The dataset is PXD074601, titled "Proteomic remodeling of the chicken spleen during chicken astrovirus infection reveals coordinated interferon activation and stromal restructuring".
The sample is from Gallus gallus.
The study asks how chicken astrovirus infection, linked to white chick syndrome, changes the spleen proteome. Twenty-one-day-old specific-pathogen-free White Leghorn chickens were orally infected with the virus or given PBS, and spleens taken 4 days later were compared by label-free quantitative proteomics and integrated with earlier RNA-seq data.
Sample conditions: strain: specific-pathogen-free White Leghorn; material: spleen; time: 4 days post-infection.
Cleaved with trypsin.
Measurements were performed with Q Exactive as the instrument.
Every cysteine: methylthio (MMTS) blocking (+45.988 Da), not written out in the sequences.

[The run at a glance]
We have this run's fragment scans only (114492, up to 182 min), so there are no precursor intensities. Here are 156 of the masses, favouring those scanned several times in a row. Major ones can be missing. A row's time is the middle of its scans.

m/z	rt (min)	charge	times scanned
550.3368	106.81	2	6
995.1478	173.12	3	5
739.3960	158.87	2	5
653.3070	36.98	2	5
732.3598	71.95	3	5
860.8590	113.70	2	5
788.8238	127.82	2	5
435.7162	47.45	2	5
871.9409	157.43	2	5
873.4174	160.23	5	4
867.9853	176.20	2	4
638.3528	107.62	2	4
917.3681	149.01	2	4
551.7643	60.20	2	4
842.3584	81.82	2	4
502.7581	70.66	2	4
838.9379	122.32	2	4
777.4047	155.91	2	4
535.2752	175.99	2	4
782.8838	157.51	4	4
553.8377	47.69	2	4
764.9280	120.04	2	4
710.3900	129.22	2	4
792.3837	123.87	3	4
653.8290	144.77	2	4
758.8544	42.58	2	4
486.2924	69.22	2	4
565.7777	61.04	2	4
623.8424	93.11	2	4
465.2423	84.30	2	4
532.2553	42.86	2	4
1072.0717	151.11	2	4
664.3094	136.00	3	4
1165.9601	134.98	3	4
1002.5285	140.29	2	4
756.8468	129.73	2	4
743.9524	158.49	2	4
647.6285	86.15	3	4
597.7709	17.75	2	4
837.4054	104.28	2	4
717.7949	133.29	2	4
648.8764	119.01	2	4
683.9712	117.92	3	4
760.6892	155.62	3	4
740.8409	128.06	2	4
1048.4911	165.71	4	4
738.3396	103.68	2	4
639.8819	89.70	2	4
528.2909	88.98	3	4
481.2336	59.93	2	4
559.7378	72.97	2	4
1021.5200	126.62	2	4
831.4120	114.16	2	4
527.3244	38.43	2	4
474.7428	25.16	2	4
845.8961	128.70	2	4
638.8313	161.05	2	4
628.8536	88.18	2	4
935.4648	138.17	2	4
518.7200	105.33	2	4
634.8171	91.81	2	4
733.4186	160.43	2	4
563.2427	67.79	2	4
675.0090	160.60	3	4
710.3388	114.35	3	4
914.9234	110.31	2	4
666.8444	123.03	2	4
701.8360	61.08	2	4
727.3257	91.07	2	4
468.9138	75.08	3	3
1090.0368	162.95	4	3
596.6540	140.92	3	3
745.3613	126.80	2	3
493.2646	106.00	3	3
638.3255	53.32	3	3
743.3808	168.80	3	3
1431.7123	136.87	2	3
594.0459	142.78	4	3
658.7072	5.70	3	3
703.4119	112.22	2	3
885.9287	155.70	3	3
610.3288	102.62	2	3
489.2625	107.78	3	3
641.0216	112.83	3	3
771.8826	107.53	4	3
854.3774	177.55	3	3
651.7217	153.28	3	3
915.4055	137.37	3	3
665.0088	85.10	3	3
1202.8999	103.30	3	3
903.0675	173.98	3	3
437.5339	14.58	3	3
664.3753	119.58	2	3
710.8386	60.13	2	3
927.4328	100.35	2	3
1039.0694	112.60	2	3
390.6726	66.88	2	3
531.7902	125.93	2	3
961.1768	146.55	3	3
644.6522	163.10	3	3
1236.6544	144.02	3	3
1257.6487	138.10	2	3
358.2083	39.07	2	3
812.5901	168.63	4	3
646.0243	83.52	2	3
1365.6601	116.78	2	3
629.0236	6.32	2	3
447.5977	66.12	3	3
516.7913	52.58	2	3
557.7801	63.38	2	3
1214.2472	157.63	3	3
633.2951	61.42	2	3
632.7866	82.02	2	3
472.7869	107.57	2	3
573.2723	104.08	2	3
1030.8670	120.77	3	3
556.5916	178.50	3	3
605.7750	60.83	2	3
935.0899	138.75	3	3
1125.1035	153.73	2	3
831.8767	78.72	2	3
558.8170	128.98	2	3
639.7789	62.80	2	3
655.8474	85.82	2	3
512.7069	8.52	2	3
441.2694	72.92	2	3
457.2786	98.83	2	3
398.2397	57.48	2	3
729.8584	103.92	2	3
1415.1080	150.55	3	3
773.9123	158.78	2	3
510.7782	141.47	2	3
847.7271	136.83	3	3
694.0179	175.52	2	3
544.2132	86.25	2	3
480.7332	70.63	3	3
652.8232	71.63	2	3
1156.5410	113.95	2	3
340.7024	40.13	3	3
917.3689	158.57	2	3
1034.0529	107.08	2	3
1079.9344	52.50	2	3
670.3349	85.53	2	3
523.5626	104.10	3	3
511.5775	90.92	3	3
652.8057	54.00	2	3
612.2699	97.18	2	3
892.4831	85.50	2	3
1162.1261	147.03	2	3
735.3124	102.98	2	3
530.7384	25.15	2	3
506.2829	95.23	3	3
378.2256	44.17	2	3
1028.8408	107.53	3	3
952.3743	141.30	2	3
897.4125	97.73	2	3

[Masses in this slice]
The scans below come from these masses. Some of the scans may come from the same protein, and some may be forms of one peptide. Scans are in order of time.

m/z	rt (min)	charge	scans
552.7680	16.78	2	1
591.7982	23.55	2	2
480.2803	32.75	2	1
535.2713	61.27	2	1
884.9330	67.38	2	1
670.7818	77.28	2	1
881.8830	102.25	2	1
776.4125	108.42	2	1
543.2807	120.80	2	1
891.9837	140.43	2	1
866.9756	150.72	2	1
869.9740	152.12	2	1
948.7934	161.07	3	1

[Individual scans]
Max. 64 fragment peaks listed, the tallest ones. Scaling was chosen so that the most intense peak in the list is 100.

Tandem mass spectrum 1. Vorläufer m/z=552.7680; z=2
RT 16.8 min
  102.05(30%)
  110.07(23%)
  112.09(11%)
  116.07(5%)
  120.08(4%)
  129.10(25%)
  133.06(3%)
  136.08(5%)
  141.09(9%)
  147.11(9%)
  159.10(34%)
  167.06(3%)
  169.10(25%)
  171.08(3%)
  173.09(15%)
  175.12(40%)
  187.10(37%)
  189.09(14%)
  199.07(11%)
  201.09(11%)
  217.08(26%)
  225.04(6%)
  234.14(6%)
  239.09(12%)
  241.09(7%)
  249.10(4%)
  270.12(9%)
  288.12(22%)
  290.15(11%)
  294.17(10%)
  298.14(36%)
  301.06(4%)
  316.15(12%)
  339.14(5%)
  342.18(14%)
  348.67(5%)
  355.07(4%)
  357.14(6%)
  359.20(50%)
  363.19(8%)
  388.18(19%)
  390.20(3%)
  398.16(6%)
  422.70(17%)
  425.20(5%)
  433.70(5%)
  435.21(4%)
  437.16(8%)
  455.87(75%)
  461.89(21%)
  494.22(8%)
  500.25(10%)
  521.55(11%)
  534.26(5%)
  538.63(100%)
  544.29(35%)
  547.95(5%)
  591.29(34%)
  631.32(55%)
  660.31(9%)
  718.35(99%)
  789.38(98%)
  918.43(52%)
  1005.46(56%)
Peptide: VSEASSGQPSR (prob. 99%)
From: Myosin IXB (MYO9B, A0A8V1AFP8)
Peaks accounted for:
102.05 immonium E
112.09 immonium R-NH3
169.10 b2-H2O
173.09 internal-EA-CO
175.12 y1
201.09 internal-EA
288.12 internal-SEA
298.14 b3-H2O
316.15 b3
342.18 y3-NH3
359.20 y3
494.22 y10-H2O++
544.29 y5
631.32 y6
718.35 y7
789.38 y8
918.43 y9
1005.46 y10

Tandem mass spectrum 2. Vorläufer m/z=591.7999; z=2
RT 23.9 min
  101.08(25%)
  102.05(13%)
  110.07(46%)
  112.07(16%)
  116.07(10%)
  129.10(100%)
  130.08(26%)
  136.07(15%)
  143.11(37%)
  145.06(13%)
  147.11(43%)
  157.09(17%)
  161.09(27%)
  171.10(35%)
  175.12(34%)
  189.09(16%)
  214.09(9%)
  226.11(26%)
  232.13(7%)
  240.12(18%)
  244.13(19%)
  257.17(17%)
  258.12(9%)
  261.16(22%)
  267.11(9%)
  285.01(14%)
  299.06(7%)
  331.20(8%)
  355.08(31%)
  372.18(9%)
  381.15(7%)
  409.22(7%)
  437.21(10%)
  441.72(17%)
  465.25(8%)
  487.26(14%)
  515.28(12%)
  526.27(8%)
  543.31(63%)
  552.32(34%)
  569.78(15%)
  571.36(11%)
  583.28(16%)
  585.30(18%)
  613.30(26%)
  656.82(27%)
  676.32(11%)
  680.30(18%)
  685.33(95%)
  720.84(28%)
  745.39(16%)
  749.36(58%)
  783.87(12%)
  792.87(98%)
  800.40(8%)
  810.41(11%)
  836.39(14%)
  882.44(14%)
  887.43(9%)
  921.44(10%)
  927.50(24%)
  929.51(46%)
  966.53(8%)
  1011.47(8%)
Peptide: GLEHNELQNK isolated at M+1 (prob. 85%)
From: Myosin IXB (MYO9B, A0A8V1AFP8)
Peaks accounted for:
110.07 immonium H
244.13 y2-NH3
261.16 y2
372.18 y3-NH3
409.22 a4
437.21 b4
441.72 y7++
680.30 b6
745.39 y6
882.44 y7
921.44 b8
1011.47 y8

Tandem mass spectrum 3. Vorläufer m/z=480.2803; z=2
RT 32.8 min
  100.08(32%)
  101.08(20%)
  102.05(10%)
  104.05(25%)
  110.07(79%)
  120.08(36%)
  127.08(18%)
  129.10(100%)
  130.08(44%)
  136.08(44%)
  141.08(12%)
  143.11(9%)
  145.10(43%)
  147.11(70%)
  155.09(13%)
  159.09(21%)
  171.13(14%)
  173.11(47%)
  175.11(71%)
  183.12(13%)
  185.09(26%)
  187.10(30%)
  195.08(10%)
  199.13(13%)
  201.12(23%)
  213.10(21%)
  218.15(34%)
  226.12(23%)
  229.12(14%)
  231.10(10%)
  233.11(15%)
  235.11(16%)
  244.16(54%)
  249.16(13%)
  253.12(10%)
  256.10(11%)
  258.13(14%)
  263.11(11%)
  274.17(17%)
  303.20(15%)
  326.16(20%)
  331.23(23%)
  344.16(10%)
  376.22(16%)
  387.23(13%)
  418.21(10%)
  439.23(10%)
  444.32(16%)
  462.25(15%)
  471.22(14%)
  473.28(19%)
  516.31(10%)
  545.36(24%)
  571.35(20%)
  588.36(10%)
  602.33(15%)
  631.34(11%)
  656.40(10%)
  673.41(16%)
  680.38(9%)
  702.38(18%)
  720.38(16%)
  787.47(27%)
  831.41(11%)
Peptide: ATNQTLLAK (prob. 99%)
From: Myosin IXB (MYO9B, A0A8V1AFP8)
Peaks accounted for:
145.10 a2
147.11 y1
201.12 y2-NH3
218.15 y2
331.23 y3
444.32 y4
545.36 y5
656.40 y6-NH3
673.41 y6
787.47 y7

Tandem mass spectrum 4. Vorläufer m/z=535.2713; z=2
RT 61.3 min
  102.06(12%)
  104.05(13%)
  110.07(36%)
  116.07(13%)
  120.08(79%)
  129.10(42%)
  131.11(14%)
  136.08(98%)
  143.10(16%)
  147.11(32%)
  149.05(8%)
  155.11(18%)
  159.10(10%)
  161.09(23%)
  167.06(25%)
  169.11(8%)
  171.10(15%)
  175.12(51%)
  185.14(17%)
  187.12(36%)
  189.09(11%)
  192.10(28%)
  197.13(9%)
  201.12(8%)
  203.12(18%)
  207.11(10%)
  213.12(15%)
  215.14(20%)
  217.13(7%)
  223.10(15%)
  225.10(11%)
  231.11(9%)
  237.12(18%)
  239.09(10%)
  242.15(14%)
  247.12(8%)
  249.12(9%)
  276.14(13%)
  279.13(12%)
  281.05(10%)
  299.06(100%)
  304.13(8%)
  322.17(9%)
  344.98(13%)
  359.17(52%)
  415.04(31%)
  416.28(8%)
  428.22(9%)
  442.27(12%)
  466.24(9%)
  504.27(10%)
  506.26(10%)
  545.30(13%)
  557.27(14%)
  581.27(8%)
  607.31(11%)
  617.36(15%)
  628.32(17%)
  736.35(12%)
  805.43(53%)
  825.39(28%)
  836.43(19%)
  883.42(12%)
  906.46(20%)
Peptide: YTGMLETVR (prob. 85%)
From: Myosin IXB (MYO9B, A0A8V1AFP8)
Peaks accounted for:
102.06 immonium E
104.05 immonium M
136.08 immonium Y
175.12 y1
237.12 a2
304.13 b3-H2O
504.27 y4
617.36 y5
805.43 y7
906.46 y8

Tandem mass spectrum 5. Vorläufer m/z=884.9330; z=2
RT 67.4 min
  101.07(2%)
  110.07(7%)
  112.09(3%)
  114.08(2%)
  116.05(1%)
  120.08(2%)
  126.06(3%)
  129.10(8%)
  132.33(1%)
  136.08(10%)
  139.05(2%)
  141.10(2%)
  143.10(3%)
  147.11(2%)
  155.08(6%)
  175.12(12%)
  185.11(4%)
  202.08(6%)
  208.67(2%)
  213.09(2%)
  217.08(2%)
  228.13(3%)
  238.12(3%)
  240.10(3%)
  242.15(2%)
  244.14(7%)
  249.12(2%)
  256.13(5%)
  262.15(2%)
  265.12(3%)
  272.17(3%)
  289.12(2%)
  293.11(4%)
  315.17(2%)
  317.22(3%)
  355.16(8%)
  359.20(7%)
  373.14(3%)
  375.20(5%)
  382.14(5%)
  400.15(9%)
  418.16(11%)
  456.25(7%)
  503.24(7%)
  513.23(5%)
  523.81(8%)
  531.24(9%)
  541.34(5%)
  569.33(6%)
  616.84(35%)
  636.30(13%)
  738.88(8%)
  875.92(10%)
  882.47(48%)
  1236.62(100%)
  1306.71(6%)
Peptide: ESSNIPEQPPALEAER isolated at M+2 (prob. 85%)
From: Myosin IXB (MYO9B, A0A8V1AFP8)
Peaks accounted for:
101.07 immonium Q
112.09 immonium R-NH3
175.12 y1
202.08 internal-SN
217.08 b2
228.13 internal-NI
289.12 internal-SSN
315.17 internal-SNI
355.16 internal-PEQ
375.20 y3
400.15 b4-H2O
418.16 b4
503.24 a5
513.23 b5-H2O
531.24 b5
882.47 y8
1236.62 y11

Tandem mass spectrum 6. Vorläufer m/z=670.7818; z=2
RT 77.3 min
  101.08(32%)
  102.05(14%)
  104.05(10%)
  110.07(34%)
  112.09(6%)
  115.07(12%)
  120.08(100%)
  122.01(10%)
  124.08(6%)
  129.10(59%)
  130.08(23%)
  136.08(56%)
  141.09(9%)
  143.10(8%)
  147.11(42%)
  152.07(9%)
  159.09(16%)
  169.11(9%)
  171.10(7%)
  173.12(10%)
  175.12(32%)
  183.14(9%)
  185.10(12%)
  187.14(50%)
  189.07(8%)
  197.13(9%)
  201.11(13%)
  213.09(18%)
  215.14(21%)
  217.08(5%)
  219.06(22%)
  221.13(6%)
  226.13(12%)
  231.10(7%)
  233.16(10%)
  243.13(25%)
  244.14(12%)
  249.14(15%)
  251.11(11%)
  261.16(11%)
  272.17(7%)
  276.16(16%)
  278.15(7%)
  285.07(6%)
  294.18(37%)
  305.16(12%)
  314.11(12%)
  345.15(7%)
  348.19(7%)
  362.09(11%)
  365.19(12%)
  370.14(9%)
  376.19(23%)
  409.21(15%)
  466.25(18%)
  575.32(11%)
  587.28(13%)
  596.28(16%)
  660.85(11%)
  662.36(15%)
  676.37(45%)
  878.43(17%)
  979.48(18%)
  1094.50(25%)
Peptide: CPDTSDPLTSMK (prob. 99%)
From: Myosin IXB (MYO9B, A0A8V1AFP8)
Peaks accounted for:
104.05 immonium M
122.01 a1
147.11 y1
219.06 a2
278.15 y2
362.09 b3
365.19 y3
587.28 y11-H2O++
596.28 y11++
676.37 y6
878.43 y8
979.48 y9
1094.50 y10

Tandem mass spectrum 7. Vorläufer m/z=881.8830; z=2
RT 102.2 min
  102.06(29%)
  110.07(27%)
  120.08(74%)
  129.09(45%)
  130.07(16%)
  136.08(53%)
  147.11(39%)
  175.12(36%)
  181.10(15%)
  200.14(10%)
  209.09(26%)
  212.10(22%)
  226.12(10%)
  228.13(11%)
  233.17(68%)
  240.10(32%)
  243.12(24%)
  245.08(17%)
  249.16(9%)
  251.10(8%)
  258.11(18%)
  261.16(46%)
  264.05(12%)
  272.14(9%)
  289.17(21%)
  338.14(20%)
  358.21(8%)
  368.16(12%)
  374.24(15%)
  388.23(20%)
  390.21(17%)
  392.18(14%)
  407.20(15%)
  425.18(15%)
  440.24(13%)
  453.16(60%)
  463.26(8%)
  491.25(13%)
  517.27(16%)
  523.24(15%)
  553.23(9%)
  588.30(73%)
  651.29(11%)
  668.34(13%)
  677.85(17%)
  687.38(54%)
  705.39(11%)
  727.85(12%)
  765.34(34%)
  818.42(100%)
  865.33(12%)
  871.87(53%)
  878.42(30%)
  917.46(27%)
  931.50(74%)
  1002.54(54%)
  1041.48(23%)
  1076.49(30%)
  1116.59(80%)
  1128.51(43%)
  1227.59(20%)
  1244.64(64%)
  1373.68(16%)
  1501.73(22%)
Peptide: QPEDYSYLNQCNLK isolated at M+2 (prob. 95%); or Q[+0.9840]PEDYSYLNQCNLK isolated at M+1 (prob. 5%)
The 1 Da shift has two readings: isotope or deamidation.
From: Myosin IXB (MYO9B, A0A8V1AFP8)
Peaks accounted for, taking the likeliest candidate:
102.06 immonium E
136.08 immonium Y
147.11 y1
209.09 b2-NH3
226.12 b2
338.14 b3-NH3
374.24 y3
453.16 b4-NH3
523.24 y4
651.29 y5
765.34 y6
865.33 b7-H2O
871.87 parent-H2O++
878.42 y7
1041.48 y8
1128.51 y9

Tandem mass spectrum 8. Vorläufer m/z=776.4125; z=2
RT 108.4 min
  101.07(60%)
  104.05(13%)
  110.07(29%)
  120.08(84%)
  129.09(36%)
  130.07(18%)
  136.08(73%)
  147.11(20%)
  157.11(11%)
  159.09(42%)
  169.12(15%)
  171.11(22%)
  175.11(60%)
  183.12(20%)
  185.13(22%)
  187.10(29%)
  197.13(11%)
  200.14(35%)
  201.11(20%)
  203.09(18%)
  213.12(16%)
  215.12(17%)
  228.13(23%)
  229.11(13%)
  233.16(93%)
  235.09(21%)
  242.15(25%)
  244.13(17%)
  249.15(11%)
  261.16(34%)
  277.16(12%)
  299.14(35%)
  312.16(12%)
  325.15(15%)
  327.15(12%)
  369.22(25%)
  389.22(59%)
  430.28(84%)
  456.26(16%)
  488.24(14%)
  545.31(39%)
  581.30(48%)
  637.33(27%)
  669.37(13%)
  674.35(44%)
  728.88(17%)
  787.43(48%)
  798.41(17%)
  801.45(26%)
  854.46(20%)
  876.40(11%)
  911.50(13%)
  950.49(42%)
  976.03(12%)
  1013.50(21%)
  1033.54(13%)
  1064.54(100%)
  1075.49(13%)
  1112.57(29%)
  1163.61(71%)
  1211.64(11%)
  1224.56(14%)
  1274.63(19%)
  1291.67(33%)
Peptide: FIQVNYLEN[+0.9840]GVVR (prob. 99%)
From: Myosin IXB (MYO9B, A0A8V1AFP8)
Peaks accounted for:
101.07 immonium Q
120.08 immonium F
136.08 immonium Y
157.11 y1-H2O
200.14 internal-QV-CO
228.13 internal-QV
261.16 b2
277.16 internal-YL
389.22 b3
430.28 y4
545.31 y5
637.33 y11-H2O++
674.35 y6
787.43 y7
950.49 y8
1064.54 y9
1163.61 y10
1274.63 y11-NH3
1291.67 y11

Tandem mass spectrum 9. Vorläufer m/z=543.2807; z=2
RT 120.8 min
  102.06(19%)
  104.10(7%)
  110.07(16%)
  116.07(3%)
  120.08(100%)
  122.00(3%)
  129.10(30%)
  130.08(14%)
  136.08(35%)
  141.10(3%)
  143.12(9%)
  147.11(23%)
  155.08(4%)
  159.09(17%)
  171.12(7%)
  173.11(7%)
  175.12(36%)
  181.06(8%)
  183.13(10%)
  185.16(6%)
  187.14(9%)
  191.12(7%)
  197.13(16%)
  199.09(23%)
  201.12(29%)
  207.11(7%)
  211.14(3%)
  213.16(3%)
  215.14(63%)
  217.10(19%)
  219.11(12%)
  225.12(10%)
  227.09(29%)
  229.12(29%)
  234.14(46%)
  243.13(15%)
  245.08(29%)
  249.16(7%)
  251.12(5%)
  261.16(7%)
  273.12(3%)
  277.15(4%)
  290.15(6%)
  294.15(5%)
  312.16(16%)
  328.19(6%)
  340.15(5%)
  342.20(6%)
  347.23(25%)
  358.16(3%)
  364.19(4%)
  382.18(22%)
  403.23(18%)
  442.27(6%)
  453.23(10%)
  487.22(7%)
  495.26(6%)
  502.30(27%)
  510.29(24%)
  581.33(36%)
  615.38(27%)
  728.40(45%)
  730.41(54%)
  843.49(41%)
Peptide: EDIFAYLSK (prob. 98%)
From: Myosin IXB (MYO9B, A0A8V1AFP8)
Peaks accounted for:
102.06 a1
120.08 immonium F
136.08 immonium Y
147.11 y1
234.14 y2
340.15 b3-H2O
347.23 y3
358.16 b3
364.19 internal-YLS
382.18 internal-FAY
487.22 b4-H2O
495.26 internal-IFAY
510.29 y4
581.33 y5
728.40 y6
Apparently also in the isolation window: EIIDLVLDR/2 at m/z 543.31, with y1 175.12, b2 243.13, y2 290.15, y3 403.23, y4 502.30, y5 615.38, y6 730.41, y7 843.49

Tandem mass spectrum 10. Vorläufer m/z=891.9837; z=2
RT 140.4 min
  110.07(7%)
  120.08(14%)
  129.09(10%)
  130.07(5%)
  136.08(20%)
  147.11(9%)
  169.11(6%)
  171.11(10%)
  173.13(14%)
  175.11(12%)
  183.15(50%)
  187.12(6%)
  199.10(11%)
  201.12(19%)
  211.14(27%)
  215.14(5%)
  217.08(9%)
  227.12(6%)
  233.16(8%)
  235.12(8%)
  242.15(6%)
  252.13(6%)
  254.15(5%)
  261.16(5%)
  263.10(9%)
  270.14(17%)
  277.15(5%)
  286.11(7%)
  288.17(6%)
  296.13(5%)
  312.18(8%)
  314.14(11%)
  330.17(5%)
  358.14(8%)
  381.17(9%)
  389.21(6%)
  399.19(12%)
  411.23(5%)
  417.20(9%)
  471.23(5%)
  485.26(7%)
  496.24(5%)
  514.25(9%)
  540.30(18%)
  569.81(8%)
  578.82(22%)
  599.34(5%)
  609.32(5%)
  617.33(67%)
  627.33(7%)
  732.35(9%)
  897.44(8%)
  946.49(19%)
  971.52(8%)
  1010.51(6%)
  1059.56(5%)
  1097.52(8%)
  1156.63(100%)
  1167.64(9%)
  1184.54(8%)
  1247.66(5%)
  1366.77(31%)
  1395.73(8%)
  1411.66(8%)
Peptide: LSSEPIPLTLDPMELK (prob. 99%)
From: Surfeit locus protein 1 (SURF1, Q800L1)
Peaks accounted for:
147.11 y1
173.13 a2
201.12 b2
211.14 internal-PI
215.14 internal-LT
217.08 internal-SE
270.14 b3-H2O
296.13 internal-SEP-H2O
314.14 internal-SEP
330.17 internal-TLD
358.14 internal-PME
399.19 b4-H2O
417.20 b4
471.23 internal-PMEL
496.24 b5-H2O
514.25 b5
540.30 internal-PLTLD
569.81 y10-H2O++
578.82 y10++
609.32 b6-H2O
617.33 y5
627.33 b6
732.35 y6
946.49 y8
1059.56 y9
1156.63 y10
1366.77 y12

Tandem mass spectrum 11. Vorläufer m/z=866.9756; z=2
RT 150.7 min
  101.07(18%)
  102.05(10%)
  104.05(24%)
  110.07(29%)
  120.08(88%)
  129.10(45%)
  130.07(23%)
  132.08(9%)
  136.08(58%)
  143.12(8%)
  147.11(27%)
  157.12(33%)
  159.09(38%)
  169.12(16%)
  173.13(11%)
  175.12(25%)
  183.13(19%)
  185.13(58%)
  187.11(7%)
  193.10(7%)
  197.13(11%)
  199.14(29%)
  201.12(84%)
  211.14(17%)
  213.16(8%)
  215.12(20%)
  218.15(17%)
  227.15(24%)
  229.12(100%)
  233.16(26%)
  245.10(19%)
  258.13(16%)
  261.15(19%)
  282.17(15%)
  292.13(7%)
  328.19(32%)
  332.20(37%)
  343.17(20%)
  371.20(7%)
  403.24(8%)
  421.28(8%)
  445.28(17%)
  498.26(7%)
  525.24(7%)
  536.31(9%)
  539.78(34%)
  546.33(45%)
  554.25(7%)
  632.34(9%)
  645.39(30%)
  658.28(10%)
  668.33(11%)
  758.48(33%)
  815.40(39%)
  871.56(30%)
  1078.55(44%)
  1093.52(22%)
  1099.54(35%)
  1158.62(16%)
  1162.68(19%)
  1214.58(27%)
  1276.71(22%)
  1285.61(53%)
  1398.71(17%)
Peptide: DLVENYQLLVTNLAK (prob. 99%)
From: Myosin IXB (MYO9B, A0A8V1AFP8)
Peaks accounted for:
101.07 immonium Q
129.10 y1-H2O
136.08 immonium Y
147.11 y1
201.12 a2
218.15 y2
229.12 b2
328.19 b3
445.28 y4
546.33 y5
554.25 b5-NH3
645.39 y6
758.48 y7
871.56 y8
1162.68 y10
1276.71 y11

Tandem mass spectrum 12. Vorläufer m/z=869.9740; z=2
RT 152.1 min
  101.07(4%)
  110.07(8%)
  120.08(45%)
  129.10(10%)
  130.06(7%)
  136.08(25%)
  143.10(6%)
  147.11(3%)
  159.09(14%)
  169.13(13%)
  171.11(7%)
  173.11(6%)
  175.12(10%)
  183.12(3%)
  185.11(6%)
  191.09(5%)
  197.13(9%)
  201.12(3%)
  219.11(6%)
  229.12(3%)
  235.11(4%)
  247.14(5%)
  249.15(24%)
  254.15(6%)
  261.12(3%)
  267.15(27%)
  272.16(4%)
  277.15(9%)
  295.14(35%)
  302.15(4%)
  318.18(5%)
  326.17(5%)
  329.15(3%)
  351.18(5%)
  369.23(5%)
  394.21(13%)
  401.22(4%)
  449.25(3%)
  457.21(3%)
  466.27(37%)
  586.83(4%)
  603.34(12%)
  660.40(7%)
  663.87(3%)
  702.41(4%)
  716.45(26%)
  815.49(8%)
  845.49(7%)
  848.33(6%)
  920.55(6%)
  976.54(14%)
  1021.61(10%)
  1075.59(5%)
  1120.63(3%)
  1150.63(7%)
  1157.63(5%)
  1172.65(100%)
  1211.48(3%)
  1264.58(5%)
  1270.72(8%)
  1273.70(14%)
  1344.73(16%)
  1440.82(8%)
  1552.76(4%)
Peptide: FFVATPVMEPAFIIR isolated at M+1 (prob. 99%)
From: Myosin IXB (MYO9B, A0A8V1AFP8)
Peaks accounted for:
120.08 immonium F
175.12 y1
197.13 internal-PV
219.11 internal-AF
247.14 internal-FV
254.15 internal-VAT-H2O
267.15 a2
272.16 internal-VAT
295.14 b2
318.18 internal-FVA
394.21 b3
457.21 internal-PVME
586.83 y10++
663.87 y12-H2O++
716.45 y6
845.49 y7
976.54 y8
1075.59 y9
1172.65 y10
1273.70 y11
1344.73 y12

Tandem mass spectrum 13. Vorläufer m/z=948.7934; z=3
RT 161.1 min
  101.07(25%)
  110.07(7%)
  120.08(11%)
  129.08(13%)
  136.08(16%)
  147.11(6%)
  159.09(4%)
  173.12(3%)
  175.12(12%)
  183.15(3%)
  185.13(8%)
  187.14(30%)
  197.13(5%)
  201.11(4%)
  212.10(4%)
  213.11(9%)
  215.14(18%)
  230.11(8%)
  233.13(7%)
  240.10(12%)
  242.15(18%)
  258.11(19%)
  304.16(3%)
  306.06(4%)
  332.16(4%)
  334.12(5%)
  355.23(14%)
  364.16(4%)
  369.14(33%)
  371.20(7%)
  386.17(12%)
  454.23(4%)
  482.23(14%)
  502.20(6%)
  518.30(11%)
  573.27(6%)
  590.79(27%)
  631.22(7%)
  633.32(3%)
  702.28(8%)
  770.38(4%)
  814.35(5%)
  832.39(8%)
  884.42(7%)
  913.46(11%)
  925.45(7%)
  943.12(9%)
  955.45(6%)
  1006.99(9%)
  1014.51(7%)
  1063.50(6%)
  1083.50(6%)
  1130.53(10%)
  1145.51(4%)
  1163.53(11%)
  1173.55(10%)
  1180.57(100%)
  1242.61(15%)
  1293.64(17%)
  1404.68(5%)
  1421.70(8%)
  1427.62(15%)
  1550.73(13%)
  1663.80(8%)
Peptide: QEQLCAIYSVLEQLPQANHDTLER (prob. 99%)
From: Myosin IXB (MYO9B, A0A8V1AFP8)
Peaks accounted for:
101.07 a1
110.07 immonium H
136.08 immonium Y
175.12 y1
187.14 internal-TL-CO
197.13 internal-TL-H2O
215.14 internal-TL
230.11 a2
240.10 b2-H2O
242.15 internal-QL
258.11 b2
304.16 y2
334.12 internal-LCA
369.14 b3-NH3
386.17 b3
482.23 b4-NH3
518.30 y4
590.79 y10++
631.22 b5-NH3
633.32 y5
770.38 y6
814.35 b7-H2O
884.42 y7
943.12 parent-NH3+++
955.45 y8
1006.99 y17++
1083.50 y9
1163.53 b10-H2O
1173.55 y20++
1180.57 y10
1293.64 y11
1404.68 y12-NH3
1421.70 y12
1550.73 y13

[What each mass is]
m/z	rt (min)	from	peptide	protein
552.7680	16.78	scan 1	VSEASSGQPSR	MYO9B
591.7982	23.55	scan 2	GLEHNELQNK isolated at M+1	MYO9B
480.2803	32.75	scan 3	ATNQTLLAK	MYO9B
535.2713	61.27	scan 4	YTGMLETVR	MYO9B
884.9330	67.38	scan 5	ESSNIPEQPPALEAER isolated at M+2	MYO9B
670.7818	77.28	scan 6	CPDTSDPLTSMK	MYO9B
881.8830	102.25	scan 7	QPEDYSYLNQCNLK isolated at M+2	MYO9B
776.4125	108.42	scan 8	FIQVNYLEN[+0.9840]GVVR	MYO9B
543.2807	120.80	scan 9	EDIFAYLSK	MYO9B
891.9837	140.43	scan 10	LSSEPIPLTLDPMELK	SURF1
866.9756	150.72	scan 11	DLVENYQLLVTNLAK	MYO9B
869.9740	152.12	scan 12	FFVATPVMEPAFIIR isolated at M+1	MYO9B
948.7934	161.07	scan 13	QEQLCAIYSVLEQLPQANHDTLER	MYO9B

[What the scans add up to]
- Scans 1, 2, 3, 4, 5, 6, 7, 8, 9, 11, 12 and 13: 12 peptides of Myosin IXB (MYO9B, A0A8V1AFP8). These scans cover residues 298-310, 356-369, 601-609, 619-633, 899-907, 939-947, 1168-1177, 1244-1259, 1500-1510, 1609-1623, 1846-1869 and 1902-1913 of its 2069 residues.